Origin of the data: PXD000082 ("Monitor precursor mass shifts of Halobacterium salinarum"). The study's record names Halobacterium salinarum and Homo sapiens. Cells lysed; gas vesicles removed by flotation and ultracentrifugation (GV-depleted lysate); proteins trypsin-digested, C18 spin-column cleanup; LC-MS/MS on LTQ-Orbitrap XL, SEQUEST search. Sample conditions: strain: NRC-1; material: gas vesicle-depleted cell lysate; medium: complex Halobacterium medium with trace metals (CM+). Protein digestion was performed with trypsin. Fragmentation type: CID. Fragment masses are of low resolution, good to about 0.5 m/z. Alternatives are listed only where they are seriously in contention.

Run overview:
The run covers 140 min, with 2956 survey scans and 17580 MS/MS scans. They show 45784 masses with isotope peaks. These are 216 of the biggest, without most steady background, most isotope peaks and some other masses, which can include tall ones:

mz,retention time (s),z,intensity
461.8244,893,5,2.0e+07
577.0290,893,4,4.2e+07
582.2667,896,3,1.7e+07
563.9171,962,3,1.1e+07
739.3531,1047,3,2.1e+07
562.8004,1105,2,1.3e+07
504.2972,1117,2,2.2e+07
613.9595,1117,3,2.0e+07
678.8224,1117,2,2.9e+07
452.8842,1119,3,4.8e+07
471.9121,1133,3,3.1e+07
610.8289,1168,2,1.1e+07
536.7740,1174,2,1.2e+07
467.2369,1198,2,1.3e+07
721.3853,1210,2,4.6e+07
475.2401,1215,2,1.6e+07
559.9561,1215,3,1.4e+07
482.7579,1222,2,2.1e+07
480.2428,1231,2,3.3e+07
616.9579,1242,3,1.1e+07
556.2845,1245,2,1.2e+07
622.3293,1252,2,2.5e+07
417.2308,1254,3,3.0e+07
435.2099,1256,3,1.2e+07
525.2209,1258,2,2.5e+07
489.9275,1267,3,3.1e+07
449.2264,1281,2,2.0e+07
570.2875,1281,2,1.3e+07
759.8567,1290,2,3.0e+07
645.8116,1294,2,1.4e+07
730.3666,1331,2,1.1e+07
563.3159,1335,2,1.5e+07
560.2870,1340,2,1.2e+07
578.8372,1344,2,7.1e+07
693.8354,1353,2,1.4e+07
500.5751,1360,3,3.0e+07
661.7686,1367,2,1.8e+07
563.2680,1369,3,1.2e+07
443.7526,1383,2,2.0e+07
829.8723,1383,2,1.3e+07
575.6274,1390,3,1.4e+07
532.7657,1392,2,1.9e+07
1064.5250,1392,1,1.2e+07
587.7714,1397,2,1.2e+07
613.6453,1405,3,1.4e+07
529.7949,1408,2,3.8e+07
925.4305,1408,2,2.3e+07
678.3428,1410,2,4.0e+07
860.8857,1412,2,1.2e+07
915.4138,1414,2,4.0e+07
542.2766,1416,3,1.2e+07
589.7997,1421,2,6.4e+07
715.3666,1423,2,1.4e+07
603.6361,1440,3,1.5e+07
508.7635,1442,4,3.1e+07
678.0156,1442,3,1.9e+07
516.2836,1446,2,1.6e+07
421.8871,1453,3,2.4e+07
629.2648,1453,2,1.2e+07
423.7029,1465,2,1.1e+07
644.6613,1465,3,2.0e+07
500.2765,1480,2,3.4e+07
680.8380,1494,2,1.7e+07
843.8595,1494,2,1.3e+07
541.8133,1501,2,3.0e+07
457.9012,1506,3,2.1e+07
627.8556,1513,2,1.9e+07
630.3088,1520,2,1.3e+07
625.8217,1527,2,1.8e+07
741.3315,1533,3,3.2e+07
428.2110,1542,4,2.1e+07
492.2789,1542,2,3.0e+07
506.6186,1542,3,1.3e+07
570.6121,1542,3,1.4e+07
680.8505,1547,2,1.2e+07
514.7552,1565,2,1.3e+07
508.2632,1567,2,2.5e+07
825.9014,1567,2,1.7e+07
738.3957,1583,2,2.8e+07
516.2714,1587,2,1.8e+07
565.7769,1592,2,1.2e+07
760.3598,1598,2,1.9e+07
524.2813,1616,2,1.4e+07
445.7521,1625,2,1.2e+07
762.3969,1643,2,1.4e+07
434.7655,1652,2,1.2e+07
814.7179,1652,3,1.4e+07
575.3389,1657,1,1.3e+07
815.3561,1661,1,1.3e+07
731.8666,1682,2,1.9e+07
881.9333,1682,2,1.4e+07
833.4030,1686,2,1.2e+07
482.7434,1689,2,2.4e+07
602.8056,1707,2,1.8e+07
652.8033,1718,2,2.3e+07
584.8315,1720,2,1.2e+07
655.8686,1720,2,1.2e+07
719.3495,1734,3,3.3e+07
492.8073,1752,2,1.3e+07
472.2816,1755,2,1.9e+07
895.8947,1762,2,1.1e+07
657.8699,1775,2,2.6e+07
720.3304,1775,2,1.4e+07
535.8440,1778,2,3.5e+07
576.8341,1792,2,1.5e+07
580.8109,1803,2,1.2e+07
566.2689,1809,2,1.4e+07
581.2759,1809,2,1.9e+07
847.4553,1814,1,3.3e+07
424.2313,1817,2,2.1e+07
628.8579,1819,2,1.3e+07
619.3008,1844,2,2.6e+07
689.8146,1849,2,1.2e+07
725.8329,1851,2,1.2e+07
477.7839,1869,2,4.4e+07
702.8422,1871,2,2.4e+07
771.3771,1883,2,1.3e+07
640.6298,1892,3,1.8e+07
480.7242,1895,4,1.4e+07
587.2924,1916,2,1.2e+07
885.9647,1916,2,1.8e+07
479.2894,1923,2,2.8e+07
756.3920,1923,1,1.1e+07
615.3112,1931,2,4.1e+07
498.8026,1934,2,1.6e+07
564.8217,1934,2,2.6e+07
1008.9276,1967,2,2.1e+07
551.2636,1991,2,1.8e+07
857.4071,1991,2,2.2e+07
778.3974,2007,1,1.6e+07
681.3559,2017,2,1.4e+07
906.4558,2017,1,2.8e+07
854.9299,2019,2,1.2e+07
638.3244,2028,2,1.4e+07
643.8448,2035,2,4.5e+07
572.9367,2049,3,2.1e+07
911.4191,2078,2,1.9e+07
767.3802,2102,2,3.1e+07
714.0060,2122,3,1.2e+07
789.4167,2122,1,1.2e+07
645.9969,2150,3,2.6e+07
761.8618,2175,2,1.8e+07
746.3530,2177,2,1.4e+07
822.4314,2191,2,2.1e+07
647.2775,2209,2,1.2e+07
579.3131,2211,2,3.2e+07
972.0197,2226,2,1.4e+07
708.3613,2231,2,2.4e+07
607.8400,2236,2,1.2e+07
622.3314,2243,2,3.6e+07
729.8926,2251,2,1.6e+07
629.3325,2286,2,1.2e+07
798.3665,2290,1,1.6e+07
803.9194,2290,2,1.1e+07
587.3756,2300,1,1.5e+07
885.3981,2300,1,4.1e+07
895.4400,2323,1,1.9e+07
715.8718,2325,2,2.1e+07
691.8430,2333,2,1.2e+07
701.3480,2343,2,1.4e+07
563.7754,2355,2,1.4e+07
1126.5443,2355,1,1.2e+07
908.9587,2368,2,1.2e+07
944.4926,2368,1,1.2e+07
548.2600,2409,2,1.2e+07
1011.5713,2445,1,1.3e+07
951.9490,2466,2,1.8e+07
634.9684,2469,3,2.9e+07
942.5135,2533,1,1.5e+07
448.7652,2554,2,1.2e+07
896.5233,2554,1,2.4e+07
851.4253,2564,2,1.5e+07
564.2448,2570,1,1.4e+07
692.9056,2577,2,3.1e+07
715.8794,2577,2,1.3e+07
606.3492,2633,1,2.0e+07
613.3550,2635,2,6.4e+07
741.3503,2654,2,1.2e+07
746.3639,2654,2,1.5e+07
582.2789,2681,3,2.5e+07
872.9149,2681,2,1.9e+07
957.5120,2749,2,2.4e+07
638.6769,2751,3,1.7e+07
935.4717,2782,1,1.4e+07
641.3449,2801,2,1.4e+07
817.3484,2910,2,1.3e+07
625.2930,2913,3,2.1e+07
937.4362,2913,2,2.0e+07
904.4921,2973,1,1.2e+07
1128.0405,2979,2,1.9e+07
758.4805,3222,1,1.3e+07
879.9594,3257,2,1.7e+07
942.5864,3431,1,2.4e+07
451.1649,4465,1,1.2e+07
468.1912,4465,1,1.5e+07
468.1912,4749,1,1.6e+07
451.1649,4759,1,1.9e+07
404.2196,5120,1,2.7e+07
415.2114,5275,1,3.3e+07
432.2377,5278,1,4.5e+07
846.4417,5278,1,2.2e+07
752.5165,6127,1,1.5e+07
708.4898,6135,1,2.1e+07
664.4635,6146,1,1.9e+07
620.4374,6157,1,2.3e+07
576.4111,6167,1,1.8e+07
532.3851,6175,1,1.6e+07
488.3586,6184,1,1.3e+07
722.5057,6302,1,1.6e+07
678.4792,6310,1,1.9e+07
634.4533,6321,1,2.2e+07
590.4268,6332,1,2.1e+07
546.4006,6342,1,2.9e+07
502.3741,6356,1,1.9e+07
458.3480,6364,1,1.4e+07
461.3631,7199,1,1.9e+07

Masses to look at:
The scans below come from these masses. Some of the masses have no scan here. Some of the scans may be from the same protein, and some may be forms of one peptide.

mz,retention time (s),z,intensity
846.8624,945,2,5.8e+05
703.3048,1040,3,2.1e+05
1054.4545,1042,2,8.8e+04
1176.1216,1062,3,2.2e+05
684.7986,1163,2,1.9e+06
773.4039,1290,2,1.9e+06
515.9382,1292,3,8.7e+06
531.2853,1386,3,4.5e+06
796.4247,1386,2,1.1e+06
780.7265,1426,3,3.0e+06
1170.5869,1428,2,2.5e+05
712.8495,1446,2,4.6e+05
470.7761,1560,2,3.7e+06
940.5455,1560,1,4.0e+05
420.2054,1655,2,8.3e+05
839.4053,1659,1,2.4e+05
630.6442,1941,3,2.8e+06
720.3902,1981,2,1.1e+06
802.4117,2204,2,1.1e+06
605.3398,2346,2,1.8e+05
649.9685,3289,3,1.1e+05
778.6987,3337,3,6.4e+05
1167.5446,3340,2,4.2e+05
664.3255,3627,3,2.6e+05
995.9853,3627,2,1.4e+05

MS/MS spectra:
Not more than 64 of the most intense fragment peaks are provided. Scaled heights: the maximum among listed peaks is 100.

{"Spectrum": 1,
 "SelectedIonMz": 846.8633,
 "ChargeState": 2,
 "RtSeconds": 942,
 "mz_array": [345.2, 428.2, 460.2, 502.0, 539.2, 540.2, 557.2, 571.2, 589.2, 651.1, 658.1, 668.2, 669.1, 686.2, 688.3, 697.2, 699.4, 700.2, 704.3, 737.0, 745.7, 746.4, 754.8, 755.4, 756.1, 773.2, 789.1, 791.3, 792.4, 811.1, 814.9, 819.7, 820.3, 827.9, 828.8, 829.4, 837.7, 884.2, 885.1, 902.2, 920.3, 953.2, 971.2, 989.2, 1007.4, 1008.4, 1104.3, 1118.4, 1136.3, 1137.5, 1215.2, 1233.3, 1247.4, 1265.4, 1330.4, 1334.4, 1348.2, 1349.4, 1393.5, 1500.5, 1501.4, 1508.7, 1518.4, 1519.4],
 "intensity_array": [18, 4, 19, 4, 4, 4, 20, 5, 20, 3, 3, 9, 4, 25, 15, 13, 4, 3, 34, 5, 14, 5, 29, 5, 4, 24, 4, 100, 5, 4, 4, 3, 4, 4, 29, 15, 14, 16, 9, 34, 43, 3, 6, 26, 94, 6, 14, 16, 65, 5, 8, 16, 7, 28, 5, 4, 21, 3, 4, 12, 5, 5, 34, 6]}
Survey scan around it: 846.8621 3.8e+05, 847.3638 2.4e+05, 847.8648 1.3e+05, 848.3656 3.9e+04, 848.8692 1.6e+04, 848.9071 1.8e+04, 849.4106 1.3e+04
Peak identities:
345.2: y3
460.2: y4
589.2: y5
704.3: y6
791.3: y7
920.3: y8
1007.4: y9
1136.3: y10
1265.4: y11
1393.5: y12
697.2: y12++
754.8: y13++
428.2: b4
557.2: b5
686.2: b6
773.2: b7
902.2: b8
989.2: b9
1104.3: b10
1233.3: b11
1518.4: b14
571.2: y5-H2O
1118.4: y10-H2O
1247.4: y11-H2O
688.3: y12-H2O++
745.7: y13-H2O++
539.2: b5-H2O
668.2: b6-H2O
756.1: b7-NH3
884.2: b8-H2O
1330.4: b12-H2O
1500.5: b14-H2O
658.1: a6
837.7: p-H2O++
792.4: y7 M+1
885.1: b8-H2O M+1
1008.4: y9 M+1
1137.5: y10 M+1
1519.4: b14 M+1
Possible sequences:
  ALDQEESESDEDGIR (prob. 0.99)

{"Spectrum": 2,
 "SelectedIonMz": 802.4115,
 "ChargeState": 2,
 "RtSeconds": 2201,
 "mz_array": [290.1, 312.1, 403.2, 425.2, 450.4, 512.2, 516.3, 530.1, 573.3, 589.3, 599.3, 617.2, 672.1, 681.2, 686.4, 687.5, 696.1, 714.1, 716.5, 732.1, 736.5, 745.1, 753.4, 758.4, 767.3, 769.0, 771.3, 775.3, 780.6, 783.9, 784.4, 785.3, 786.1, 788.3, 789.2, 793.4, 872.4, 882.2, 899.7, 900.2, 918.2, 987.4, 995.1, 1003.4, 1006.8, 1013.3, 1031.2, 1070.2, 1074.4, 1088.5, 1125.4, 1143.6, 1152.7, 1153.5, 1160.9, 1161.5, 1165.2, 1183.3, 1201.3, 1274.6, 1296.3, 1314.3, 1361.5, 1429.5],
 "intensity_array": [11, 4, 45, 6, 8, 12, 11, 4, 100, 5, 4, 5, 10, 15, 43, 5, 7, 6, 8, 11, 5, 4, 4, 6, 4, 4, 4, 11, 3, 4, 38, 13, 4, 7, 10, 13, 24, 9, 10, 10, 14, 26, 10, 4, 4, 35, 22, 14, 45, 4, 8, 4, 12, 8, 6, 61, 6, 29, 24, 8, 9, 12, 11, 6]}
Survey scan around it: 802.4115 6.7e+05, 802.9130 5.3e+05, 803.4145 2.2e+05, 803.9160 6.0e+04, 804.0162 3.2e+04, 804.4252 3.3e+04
Peak identities:
290.1: y2
403.2: y3
516.3: y4
573.3: y5
686.4: y6
872.4: y8
987.4: y9
1074.4: y10
1161.5: y11
1274.6: y12
1361.5: y13
681.2: y13++
530.1: b5
617.2: b6
732.1: b7
918.2: b9
1031.2: b10
1088.5: b11
1201.3: b12
1429.5: b14
1143.6: y11-H2O
312.1: b3-H2O
425.2: b4-H2O
512.2: b5-H2O
599.3: b6-H2O
714.1: b7-H2O
900.2: b9-H2O
1013.3: b10-H2O
589.3: a6
775.3: a8
1003.4: a10
793.4: p-H2O++
687.5: y6 M+1
Possible sequences:
  ELSLSSDADIGILDR (prob. 0.99)

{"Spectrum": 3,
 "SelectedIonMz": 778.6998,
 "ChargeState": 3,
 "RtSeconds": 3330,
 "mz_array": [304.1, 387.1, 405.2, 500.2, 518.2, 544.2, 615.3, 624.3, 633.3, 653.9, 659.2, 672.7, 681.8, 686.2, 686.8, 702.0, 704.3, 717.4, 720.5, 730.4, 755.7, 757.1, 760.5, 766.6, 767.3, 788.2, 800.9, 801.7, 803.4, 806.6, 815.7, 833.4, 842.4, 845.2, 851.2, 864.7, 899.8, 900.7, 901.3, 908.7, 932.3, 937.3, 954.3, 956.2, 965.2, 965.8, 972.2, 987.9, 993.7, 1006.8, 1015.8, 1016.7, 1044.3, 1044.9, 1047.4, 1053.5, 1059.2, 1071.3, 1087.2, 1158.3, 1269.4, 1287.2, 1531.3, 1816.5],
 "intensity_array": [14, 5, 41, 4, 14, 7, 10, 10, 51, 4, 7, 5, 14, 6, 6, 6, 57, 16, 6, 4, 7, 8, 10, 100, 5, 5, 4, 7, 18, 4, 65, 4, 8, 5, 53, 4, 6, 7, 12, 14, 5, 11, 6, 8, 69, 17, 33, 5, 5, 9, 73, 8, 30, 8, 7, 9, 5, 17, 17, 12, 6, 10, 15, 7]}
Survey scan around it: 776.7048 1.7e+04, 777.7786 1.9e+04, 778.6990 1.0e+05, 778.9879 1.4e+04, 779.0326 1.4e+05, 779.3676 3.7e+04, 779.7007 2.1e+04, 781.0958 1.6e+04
Peak identities:
304.1: y2
405.2: y3
518.2: y4
633.3: y5
704.3: y6
803.4: y7
932.3: y8
1047.4: y9
624.3: y11++
681.8: y12++
717.4: y13++
1053.5: y19++
659.2: b6
788.2: b7
901.3: b8
972.2: b9
1087.2: b10
1158.3: b11
702.0: b13++
1531.3: b14
766.6: b14++
815.7: b15++
851.2: b16++
908.7: b17++
965.2: b18++
1015.8: b19++
387.1: y3-H2O
500.2: y4-H2O
686.2: y6-H2O
672.7: y12-H2O++
937.3: y17-H2O++
954.3: b9-H2O
842.4: b16-H2O++
899.8: b17-H2O++
1006.8: b19-H2O++
1071.3: b20-H2O++
760.5: a7
615.3: y5-H2O or y11-H2O++
Possible sequences:
  VETLTDELADAEDEVADLTER (prob. 0.99)

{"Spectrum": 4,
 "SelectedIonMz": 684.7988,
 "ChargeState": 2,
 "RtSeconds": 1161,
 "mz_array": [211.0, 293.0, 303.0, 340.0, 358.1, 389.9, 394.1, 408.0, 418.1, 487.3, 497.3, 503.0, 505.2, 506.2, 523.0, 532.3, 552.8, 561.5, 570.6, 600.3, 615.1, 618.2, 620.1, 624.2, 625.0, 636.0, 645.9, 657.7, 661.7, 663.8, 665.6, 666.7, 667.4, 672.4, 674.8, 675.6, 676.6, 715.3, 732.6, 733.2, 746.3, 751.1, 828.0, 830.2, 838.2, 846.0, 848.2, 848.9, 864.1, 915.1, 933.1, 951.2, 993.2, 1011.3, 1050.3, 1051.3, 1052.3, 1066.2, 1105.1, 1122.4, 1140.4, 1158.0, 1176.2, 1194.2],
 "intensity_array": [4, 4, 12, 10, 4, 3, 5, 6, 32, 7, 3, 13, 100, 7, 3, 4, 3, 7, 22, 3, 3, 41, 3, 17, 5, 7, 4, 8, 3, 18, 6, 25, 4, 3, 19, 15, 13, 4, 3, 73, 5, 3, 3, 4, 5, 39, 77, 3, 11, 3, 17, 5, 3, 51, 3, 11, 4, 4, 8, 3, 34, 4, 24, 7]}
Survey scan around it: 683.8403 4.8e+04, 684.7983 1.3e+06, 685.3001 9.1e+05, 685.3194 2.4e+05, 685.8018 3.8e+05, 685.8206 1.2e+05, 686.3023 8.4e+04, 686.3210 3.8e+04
Peak identities:
303.0: y3
418.1: y4
505.2: y5
618.2: y6
733.2: y7
848.2: y8
1011.3: y9
1140.4: y10
570.6: y10++
620.1: y11++
358.1: b3
636.0: b5
751.1: b6
864.1: b7
951.2: b8
1066.2: b9
1194.2: b11
715.3: y7-H2O
830.2: y8-H2O
993.2: y9-H2O
1122.4: y10-H2O
211.0: b2-H2O
340.0: b3-H2O
503.0: b4-H2O
Possible sequences:
  EVEYDDLSDGAR (prob. 0.99)

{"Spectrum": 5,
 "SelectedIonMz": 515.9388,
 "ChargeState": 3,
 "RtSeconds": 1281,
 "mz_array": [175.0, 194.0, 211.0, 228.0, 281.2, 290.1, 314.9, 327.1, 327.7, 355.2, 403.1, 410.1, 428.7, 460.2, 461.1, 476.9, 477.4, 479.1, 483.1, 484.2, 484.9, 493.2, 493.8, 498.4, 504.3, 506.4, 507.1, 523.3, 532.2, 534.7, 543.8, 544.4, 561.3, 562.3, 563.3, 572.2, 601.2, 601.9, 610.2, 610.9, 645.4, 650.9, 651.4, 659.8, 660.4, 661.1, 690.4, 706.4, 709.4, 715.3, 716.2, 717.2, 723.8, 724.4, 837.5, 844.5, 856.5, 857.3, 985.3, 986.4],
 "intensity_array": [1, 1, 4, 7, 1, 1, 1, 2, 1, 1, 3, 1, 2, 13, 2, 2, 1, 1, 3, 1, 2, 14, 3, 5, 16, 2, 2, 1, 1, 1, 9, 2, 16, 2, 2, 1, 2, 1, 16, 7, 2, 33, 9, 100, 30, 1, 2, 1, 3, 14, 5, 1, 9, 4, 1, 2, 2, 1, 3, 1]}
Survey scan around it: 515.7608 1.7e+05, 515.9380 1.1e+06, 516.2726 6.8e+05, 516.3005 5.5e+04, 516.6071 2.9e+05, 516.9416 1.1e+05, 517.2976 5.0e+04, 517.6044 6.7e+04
Peak identities:
403.1: y3
460.2: y4
561.3: y5
610.2: y10++
659.8: y11++
723.8: y12++
228.0: b2
327.1: b3
483.1: b4
709.4: b6
428.7: b7++
985.3: b8
493.2: b8++
543.8: b9++
601.2: y10-H2O++
650.9: y11-H2O++
211.0: b2-NH3
715.3: y12-NH3++ or y12-H2O++
461.1: y4 M+1
484.2: b4 M+1
986.4: b8 M+1
Possible sequences:
  VQVRPEFETGIDR (prob. 0.99)

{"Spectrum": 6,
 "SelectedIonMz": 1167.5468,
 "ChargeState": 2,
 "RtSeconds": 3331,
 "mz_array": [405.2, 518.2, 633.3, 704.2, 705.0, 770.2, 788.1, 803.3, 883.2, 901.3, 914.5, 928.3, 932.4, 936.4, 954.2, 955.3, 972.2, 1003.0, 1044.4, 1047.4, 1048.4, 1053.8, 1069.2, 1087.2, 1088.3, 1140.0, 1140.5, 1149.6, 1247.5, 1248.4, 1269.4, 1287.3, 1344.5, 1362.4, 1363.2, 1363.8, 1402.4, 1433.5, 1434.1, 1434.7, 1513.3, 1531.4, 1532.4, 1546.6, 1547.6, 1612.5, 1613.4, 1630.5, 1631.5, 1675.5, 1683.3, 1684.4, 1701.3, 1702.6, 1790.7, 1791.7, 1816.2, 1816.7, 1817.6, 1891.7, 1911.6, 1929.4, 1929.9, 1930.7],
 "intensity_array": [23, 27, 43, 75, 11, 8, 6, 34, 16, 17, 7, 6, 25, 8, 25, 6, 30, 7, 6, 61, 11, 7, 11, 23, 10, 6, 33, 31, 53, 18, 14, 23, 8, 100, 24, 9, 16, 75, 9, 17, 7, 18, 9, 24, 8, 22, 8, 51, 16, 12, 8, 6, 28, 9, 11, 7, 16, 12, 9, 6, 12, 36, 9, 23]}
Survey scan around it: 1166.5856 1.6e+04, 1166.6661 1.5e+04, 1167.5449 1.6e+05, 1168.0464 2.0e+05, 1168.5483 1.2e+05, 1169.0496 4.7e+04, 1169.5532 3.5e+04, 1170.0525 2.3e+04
Same neutral mass as scan 3, at another charge and at about the same time. Recurring here: scan 3's y3, y4, y5, y6, y7, y8, y9 and y19++.
Peak identities:
405.2: y3
518.2: y4
633.3: y5
704.2: y6
803.3: y7
932.4: y8
1047.4: y9
1247.5: y11
1362.4: y12
1433.5: y13
1546.6: y14
1675.5: y15
1790.7: y16
1891.7: y17
1003.0: y18++
1053.8: y19++
788.1: b7
901.3: b8
972.2: b9
1087.2: b10
1287.3: b12
1402.4: b13
1531.4: b14
1630.5: b15
1816.7: b17
1929.9: b18
914.5: y8-H2O
1344.5: y12-H2O
1044.4: y19-H2O++
770.2: b7-H2O
883.2: b8-H2O
954.2: b9-H2O
1069.2: b10-H2O
1140.5: b11-H2O
1269.4: b12-H2O
1513.3: b14-H2O
1612.5: b15-H2O
1911.6: b18-H2O
955.3: b9-H2O M+1
1048.4: y9 M+1
1088.3: b10 M+1
1248.4: y11 M+1
1363.2: y12 M+1
1532.4: b14 M+1
1547.6: y14 M+1
1613.4: b15-H2O M+1
1631.5: b15 M+1
1791.7: y16 M+1
1817.6: b17 M+1
Possible sequences:
  VETLTDELADAEDEVADLTER (prob. 0.99)

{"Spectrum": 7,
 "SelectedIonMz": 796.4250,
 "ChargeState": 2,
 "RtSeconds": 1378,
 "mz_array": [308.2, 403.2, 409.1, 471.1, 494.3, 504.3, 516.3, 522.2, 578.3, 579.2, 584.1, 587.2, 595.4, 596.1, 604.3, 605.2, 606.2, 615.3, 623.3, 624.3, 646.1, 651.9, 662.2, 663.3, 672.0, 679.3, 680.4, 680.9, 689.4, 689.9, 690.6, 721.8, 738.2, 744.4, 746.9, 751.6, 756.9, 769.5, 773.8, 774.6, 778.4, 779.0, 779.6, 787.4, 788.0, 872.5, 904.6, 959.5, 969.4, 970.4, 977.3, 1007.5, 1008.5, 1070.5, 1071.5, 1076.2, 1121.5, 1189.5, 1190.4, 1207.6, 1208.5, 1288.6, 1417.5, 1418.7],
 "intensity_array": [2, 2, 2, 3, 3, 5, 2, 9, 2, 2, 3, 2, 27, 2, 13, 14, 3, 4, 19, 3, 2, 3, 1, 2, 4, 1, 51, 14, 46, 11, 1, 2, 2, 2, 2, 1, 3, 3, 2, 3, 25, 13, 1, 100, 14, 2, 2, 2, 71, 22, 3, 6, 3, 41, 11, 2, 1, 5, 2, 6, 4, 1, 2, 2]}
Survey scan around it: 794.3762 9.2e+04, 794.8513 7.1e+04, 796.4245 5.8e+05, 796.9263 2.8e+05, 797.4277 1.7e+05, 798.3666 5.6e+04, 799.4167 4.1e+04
Peak identities:
516.3: y4
615.3: y5
744.4: y6
872.5: y7
969.4: y8
1070.5: y9
1207.6: y10
604.3: y10++
689.4: y12++
522.2: b5
623.3: b6
977.3: b9
1288.6: b12
651.9: y11-H2O++
680.4: y12-H2O++
504.3: b5-H2O
605.2: b6-H2O
959.5: b9-H2O
494.3: a5
595.4: b11++ or y10-H2O++
787.4: p-H2O++
624.3: b6 M+1
970.4: y8 M+1
1071.5: y9 M+1
1208.5: y10 M+1
Possible sequences:
  VDGLHTPQEVIVER (prob. 0.99)

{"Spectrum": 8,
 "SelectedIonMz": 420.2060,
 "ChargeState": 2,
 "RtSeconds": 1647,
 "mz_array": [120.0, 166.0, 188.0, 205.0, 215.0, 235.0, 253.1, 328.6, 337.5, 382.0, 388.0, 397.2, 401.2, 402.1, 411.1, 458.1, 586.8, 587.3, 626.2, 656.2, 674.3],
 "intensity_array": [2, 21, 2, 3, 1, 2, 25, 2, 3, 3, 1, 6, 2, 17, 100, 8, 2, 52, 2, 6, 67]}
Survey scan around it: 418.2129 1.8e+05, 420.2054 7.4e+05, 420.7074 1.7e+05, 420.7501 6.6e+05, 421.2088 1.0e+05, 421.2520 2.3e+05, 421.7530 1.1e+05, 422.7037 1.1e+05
Peak identities:
166.0: y1
253.1: y2
382.0: y3
458.1: b4
587.3: b5
674.3: b6
337.5: b6++
235.0: y2-H2O
656.2: b6-H2O
411.1: p-H2O++
120.0: F immonium
Possible sequences:
  RGPFESF (prob. 0.98)

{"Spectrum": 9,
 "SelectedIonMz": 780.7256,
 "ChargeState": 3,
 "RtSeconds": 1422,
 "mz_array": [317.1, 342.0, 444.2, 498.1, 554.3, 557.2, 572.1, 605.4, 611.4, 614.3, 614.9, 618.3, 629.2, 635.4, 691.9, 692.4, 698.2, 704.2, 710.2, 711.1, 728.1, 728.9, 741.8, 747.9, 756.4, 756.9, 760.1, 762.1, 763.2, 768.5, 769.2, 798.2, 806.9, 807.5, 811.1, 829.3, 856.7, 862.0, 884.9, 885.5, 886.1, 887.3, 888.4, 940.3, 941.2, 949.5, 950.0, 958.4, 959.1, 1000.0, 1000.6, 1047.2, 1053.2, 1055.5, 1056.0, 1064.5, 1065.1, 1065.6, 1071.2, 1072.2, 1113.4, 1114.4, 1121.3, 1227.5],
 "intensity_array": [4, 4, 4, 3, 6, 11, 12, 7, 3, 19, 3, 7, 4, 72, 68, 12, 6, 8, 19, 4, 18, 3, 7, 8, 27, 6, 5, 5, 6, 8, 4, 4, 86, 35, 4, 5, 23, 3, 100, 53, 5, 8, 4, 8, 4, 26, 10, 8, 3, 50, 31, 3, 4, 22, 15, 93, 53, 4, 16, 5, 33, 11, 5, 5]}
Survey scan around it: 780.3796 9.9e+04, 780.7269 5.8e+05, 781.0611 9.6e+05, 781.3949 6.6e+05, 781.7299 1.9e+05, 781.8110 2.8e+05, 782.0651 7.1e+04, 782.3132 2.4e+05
Peak identities:
317.1: y3
618.3: y6
887.3: y9
444.2: y9++
1113.4: y11
557.2: y11++
635.4: y12++
691.9: y13++
756.4: y14++
806.9: y15++
856.7: y16++
884.9: y17++
949.5: y18++
1000.0: y19++
1064.5: y20++
342.0: b3
572.1: b5
629.2: b6
728.1: b7
829.3: b8
958.4: b9
1071.2: b10
1227.5: b11
614.3: b11++
862.0: b16++
1055.5: y20-H2O++
704.2: y20-H2O+++ or y20-NH3+++
710.2: b7-H2O or y20+++
940.3: b9-H2O or y18-H2O++
888.4: y9 M+1
1072.2: b10 M+1
1114.4: y11 M+1
Possible sequences:
  VLETEGVTEIRPEPGDSVDAAR (prob. 0.99)

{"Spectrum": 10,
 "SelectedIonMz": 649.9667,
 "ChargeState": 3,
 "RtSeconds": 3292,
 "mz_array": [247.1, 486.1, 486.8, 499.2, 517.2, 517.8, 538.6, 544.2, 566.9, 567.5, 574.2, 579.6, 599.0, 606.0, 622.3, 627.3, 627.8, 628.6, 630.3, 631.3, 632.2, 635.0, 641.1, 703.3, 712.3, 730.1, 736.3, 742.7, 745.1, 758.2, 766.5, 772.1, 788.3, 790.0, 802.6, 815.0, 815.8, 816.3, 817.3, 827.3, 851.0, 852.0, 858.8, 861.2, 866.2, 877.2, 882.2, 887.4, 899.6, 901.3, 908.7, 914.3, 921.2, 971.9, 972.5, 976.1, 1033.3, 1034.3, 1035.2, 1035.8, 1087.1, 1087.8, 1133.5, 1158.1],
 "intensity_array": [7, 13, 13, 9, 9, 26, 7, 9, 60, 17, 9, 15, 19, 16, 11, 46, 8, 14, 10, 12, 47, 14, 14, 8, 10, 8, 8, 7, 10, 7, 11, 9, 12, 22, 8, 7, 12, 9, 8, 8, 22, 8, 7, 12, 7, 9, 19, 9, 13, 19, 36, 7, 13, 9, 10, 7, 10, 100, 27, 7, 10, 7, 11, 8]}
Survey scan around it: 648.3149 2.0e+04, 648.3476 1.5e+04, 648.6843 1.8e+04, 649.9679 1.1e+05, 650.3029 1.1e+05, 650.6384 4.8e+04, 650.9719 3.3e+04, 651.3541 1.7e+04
Relative to scan 3, this peptide measures about 386.20 Da lighter. Recurring here: scan 3's b7, b8, b9, b14++, b15++ and b17++. Moved by the same mass: that scan's y5 to 247.1 (y2 here).
Peak identities:
247.1: y2
790.0: y7
861.2: y8
976.1: y9
788.3: b7
901.3: b8
972.5: b9
486.8: b9++
579.6: b11++
766.5: b14++
815.8: b15++
908.7: b17++
772.1: y7-H2O
544.2: b5 or b10++
Possible sequences:
  VETLTDELADAEDEVADL (prob. 0.90)

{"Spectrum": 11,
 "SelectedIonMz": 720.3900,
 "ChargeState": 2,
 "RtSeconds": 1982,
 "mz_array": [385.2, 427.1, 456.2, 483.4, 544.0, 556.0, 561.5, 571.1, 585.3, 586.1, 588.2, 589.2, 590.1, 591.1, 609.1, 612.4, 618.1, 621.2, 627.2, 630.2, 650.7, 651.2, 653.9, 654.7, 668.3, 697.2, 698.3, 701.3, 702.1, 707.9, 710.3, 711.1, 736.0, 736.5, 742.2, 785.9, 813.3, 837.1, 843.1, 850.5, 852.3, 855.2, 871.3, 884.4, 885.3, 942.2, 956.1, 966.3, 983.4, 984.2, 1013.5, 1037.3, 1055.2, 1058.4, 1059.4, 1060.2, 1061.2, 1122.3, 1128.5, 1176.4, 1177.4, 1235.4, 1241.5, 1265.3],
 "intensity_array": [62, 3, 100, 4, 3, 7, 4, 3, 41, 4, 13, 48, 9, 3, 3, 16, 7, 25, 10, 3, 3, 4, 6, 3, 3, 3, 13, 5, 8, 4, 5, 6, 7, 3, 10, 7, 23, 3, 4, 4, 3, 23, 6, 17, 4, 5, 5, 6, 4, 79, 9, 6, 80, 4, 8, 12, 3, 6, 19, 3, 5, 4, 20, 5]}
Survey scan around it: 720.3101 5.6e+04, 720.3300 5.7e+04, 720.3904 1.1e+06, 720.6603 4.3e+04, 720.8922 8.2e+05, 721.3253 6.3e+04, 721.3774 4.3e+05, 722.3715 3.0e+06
Peak identities:
385.2: y3
456.2: y4
585.3: y5
698.3: y6
813.3: y7
884.4: y8
1013.5: y9
1128.5: y10
1241.5: y11
621.2: y11++
427.1: b4
627.2: b6
742.2: b7
855.2: b8
984.2: b9
1055.2: b10
612.4: y11-H2O++
609.1: b6-H2O
966.3: b9-H2O
1037.3: b10-H2O
586.1: y5 M+1
885.3: y8 M+1
Possible sequences:
  VVIDEADLEAPLR (prob. 0.99)

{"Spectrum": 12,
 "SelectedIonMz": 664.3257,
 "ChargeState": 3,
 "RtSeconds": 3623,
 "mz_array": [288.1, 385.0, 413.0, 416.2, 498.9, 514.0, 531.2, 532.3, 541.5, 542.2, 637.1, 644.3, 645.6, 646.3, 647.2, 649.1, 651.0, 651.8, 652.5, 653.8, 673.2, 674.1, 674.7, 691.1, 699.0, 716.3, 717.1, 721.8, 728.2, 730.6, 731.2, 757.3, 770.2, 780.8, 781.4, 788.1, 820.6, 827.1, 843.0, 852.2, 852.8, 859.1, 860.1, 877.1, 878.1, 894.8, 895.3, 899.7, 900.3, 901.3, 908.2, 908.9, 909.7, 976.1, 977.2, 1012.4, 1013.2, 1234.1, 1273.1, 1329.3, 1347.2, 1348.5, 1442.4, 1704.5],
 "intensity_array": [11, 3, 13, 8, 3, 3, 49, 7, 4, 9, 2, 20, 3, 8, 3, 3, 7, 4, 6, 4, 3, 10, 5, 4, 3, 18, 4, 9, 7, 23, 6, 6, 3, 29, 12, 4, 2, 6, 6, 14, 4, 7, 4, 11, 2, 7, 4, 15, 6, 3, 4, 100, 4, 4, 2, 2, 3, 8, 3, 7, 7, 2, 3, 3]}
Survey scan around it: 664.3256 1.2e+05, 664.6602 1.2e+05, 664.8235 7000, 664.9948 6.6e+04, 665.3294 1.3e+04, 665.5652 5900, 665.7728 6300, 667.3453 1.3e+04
Peak identities:
288.1: y2
416.2: y3
531.2: y4
644.3: y5
757.3: y6
651.0: y11++
716.3: y12++
780.8: y13++
691.1: b6
877.1: b8
674.1: b12++
730.6: b13++
852.2: b15++
908.9: b16++
413.0: b4-H2O
542.2: b5-H2O
673.2: b6-H2O
721.8: b13-H2O++
899.7: b16-H2O++
532.3: y4 M+1
878.1: b8 M+1
Possible sequences:
  ESDVEMSVVEEILDQIR (prob. 0.99)

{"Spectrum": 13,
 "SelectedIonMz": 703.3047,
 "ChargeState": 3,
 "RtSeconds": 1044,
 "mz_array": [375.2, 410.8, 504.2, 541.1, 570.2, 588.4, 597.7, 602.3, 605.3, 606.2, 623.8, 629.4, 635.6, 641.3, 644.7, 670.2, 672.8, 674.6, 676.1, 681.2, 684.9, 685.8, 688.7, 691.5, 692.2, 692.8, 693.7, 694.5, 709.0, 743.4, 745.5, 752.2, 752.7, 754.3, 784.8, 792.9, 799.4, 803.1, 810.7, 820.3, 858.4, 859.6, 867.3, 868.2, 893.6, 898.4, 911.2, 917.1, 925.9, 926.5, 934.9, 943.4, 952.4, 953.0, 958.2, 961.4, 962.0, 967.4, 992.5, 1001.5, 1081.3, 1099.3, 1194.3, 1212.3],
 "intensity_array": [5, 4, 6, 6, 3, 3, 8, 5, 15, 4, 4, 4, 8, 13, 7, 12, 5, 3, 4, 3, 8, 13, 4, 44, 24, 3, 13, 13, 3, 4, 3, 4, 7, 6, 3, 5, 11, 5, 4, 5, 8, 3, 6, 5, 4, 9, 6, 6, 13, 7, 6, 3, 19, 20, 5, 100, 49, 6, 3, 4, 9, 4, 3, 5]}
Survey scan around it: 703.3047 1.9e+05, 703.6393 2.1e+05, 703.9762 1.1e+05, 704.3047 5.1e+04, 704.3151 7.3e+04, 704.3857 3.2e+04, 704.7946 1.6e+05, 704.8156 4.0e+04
Peak identities:
375.2: y3
504.2: y4
605.3: y5
692.2: y6
820.3: y7
992.5: y9
754.3: y13++
925.9: y16++
961.4: y17++
641.3: y17+++
1001.5: b9
709.0: b13++
867.3: b16++
967.4: b18++
952.4: y17-H2O++
606.2: y5 M+1
Possible sequences:
  SVADDLRDEDGDQSTEAER (prob. 0.99)

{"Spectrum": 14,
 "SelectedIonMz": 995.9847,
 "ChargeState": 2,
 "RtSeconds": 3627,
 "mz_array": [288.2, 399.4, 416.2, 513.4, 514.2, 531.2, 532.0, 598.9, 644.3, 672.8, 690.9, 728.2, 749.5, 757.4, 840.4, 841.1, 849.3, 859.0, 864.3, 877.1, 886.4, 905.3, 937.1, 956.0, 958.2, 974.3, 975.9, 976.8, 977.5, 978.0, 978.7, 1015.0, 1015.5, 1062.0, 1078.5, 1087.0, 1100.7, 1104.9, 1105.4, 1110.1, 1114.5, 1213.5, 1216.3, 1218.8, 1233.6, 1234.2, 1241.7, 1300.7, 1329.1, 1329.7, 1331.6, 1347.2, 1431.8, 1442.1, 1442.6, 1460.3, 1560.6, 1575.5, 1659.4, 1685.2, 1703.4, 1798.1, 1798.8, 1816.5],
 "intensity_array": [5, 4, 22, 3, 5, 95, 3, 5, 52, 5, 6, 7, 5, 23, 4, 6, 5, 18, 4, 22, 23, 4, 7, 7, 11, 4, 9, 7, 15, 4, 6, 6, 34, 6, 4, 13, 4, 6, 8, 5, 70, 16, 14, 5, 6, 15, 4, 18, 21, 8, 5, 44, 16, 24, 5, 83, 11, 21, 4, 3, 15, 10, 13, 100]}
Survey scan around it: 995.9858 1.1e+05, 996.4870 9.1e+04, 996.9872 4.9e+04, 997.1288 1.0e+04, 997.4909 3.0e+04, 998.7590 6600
The same neutral mass as scan 12, at another charge and at about the same time. Recurring here: scan 12's b6, b8, y2, y3, y4, y5 and y6.
Peak identities:
288.2: y2
416.2: y3
531.2: y4
644.3: y5
757.4: y6
886.4: y7
1015.5: y8
1114.5: y9
1213.5: y10
1300.7: y11
1431.8: y12
1560.6: y13
690.9: b6
877.1: b8
1105.4: b10
1234.2: b11
1347.2: b12
1460.3: b13
1575.5: b14
1703.4: b15
1816.5: b16
514.2: y4-NH3
958.2: b9-H2O
1216.3: b11-H2O
1442.6: b13-H2O
1798.8: b16-H2O
849.3: a8
Possible sequences:
  ESDVEMSVVEEILDQIR (prob. 0.99)

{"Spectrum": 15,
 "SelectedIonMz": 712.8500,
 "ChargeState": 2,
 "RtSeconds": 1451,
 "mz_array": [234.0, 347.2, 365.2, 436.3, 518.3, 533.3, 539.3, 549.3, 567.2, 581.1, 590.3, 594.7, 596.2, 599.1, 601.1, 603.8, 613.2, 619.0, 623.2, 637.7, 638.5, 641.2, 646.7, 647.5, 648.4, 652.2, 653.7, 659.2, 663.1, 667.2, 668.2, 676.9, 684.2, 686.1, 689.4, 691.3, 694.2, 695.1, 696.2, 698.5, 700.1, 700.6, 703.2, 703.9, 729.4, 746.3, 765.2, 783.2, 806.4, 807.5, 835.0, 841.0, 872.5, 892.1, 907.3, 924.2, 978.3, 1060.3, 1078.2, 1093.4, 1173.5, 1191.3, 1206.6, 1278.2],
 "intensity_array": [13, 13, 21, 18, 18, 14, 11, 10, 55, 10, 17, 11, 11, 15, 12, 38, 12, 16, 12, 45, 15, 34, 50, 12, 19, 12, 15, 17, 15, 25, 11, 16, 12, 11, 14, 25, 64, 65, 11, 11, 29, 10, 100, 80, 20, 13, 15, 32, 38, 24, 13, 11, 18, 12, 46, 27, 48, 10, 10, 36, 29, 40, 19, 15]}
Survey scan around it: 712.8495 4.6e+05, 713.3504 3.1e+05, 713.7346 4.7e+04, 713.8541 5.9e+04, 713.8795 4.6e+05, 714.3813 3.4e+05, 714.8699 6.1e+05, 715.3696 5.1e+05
Peak identities:
234.0: y2
347.2: y3
533.3: y5
590.3: y6
691.3: y7
806.4: y8
907.3: y9
978.3: y10
1093.4: y11
1206.6: y12
603.8: y12++
518.3: b5
619.0: b6
892.1: b9
1078.2: b11
1191.3: b12
601.1: b6-H2O
1060.3: b11-H2O
1173.5: b12-H2O
703.9: p-H2O++
807.5: y8 M+1
Possible sequences:
  SMLDATDTGSVISK (prob. 0.99)

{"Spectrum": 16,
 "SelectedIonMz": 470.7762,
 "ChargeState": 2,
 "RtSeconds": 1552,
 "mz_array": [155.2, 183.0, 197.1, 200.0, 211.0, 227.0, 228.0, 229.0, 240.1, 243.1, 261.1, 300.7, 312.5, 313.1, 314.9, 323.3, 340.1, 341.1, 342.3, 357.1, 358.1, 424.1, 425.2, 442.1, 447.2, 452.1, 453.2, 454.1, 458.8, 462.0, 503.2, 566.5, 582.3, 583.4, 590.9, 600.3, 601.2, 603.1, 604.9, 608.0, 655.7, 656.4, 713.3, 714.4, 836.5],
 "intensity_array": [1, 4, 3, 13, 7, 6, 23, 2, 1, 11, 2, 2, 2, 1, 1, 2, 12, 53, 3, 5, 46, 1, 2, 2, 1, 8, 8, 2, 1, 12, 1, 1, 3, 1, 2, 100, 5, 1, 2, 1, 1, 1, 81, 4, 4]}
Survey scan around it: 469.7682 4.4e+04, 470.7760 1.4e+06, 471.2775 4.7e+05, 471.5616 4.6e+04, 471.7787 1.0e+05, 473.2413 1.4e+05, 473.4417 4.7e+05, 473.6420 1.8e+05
Peak identities:
600.3: y6
300.7: y6++
713.3: y7
357.1: y7++
228.0: b2
341.1: b3
243.1: y5-H2O++
582.3: y6-H2O
211.0: b2-NH3
200.0: a2
462.0: p-H2O++
583.4: y6-H2O M+1
601.2: y6 M+1
714.4: y7 M+1
Possible sequences:
  NLLPGIGEK (prob. 0.98)

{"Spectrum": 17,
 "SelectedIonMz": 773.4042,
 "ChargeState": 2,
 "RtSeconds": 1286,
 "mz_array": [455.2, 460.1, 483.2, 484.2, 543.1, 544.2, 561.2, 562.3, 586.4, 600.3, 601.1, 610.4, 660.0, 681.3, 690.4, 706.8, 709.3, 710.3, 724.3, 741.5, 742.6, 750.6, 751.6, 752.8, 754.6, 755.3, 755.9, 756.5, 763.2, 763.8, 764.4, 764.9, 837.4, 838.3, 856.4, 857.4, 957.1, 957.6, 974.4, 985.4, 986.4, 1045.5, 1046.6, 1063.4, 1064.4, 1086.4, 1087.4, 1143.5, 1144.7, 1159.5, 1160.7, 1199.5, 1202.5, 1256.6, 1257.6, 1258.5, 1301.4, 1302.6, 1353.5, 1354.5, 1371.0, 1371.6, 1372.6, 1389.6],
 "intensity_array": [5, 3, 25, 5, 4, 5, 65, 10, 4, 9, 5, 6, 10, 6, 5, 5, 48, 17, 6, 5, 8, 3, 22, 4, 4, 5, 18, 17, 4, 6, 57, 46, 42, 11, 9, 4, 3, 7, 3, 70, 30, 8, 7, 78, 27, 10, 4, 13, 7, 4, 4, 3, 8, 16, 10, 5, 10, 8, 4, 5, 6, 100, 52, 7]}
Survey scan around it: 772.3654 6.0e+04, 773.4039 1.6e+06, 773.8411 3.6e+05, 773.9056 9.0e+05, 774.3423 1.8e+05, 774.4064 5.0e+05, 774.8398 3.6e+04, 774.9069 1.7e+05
The same neutral mass as scan 5, at another charge and at about the same time. Shared peaks include that scan's b4, b6, b8, y4, y5, y10++ and y11++.
Peak identities:
460.1: y4
561.2: y5
690.4: y6
837.4: y7
1063.4: y9
610.4: y10++
660.0: y11++
483.2: b4
709.3: b6
856.4: b7
985.4: b8
1086.4: b9
1143.5: b10
1256.6: b11
1371.6: b12
543.1: y5-H2O
544.2: y5-NH3
1045.5: y9-H2O
1202.5: y10-NH3
455.2: a4
764.4: p-H2O++
484.2: b4 M+1
710.3: b6 M+1
857.4: b7 M+1
986.4: b8 M+1
1064.4: y9 M+1
1087.4: b9 M+1
1144.7: b10 M+1
1257.6: b11 M+1
1372.6: b12 M+1
Possible sequences:
  VQVRPEFETGIDR (prob. 0.99)

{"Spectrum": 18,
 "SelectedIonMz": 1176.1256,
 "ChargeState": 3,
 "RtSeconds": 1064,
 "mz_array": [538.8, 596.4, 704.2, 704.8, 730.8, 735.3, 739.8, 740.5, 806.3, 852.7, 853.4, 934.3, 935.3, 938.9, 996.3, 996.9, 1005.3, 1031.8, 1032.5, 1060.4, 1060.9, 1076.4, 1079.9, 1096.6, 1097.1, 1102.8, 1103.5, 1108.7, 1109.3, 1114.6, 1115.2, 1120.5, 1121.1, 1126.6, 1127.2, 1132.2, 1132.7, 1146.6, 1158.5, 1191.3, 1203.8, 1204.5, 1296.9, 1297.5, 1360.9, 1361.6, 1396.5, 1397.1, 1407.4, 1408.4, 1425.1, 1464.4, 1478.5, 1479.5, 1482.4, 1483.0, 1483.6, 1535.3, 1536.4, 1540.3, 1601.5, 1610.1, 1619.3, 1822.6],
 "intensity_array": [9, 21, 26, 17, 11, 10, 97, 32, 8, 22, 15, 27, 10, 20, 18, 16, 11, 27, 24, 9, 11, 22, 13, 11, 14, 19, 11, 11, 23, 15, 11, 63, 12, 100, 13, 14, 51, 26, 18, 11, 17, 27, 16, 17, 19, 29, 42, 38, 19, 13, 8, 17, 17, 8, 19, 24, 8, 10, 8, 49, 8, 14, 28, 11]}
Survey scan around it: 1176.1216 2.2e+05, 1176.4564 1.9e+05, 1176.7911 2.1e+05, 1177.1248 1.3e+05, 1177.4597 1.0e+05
Peak identities:
735.3: y8
806.3: y9
1120.5: y12
1464.4: y16
1535.3: y17
1822.6: y20
1005.3: b10
1076.4: b11
538.8: b11++
1191.3: b12
596.4: b12++
704.2: b14++
1478.5: b15
739.8: b15++
852.7: b17++
938.9: b19++
996.3: b20++
1031.8: b21++
1060.4: b22++
1146.6: b24++
1203.8: b25++
1296.9: b27++
1360.9: b28++
1396.5: b29++
1425.1: b30++
1483.0: b31++
1540.3: b32++
1619.3: b34++
1132.7: b36+++
1610.1: b34-H2O++
934.3: y10 or b9
1079.9: b23-H2O++ or b34+++
1407.4: y15 or b14
1479.5: b15 M+1
1536.4: y17 M+1
Possible sequences:
  SDHAEHAADAADTDAPEGDDAGGDDGEQAGDDGTSAL (prob. 0.99)

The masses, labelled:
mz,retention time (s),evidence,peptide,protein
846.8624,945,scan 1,ALDQEESESDEDGIR,grpE
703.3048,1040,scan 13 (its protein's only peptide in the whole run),SVADDLRDEDGDQSTEAER,Uncharacterized protein (Q9HQJ8) (rests on one peptide)
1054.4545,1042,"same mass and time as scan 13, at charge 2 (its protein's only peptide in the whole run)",SVADDLRDEDGDQSTEAER,Uncharacterized protein (Q9HQJ8) (rests on one peptide)
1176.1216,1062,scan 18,SDHAEHAADAADTDAPEGDDAGGDDGEQAGDDGTSAL,grpE
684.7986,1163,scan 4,EVEYDDLSDGAR,Putative tRNA-specific adenosine deaminase (Q9HQH0)
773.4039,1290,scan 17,VQVRPEFETGIDR,Putative tRNA-specific adenosine deaminase (Q9HQH0)
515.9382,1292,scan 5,VQVRPEFETGIDR,Putative tRNA-specific adenosine deaminase (Q9HQH0)
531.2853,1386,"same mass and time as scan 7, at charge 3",VDGLHTPQEVIVER,Putative tRNA-specific adenosine deaminase (Q9HQH0)
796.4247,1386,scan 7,VDGLHTPQEVIVER,Putative tRNA-specific adenosine deaminase (Q9HQH0)
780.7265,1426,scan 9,VLETEGVTEIRPEPGDSVDAAR,grpE
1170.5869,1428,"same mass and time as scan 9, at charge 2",VLETEGVTEIRPEPGDSVDAAR,grpE
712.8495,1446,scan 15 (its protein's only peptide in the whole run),SMLDATDTGSVISK,FAD-dependent oxidoreductase (Homolog togeranylgeranyl reductase) (Q9HQE5) (rests on one peptide)
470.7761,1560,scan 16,NLLPGIGEK,Putative tRNA-specific adenosine deaminase (Q9HQH0)
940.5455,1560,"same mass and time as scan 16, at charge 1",NLLPGIGEK,Putative tRNA-specific adenosine deaminase (Q9HQH0)
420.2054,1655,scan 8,RGPFESF,Putative tRNA-specific adenosine deaminase (Q9HQH0)
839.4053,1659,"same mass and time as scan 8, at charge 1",RGPFESF,Putative tRNA-specific adenosine deaminase (Q9HQH0)
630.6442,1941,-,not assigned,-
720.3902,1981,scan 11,VVIDEADLEAPLR,dpa
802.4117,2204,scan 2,ELSLSSDADIGILDR,Putative tRNA-specific adenosine deaminase (Q9HQH0)
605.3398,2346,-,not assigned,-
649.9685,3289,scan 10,VETLTDELADAEDEVADL,grpE
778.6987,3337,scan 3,VETLTDELADAEDEVADLTER,grpE
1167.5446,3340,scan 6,VETLTDELADAEDEVADLTER,grpE
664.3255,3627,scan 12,ESDVEMSVVEEILDQIR,dpa
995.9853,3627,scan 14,ESDVEMSVVEEILDQIR,dpa

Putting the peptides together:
- Scans 1, 3, 6, 9, 10 and 18: 5 peptides of Protein GrpE (grpE, Q9HRY0). These scans cover residues 2-38, 64-84, 128-142 and 155-176 of its 217 residues.
- Scans 2, 4, 5, 7, 8, 16 and 17: 6 peptides of Putative tRNA-specific adenosine deaminase (VNG_1168C, Q9HQH0). These scans cover residues 56-83, 86-97, 133-141, 153-159 and 166-179 of its 197 residues.
- Scans 11, 12 and 14: 2 peptides of Signal recognition particle receptor FtsY (dpa, Q9HMN3). These scans cover residues 91-103 and 111-127 of its 373 residues.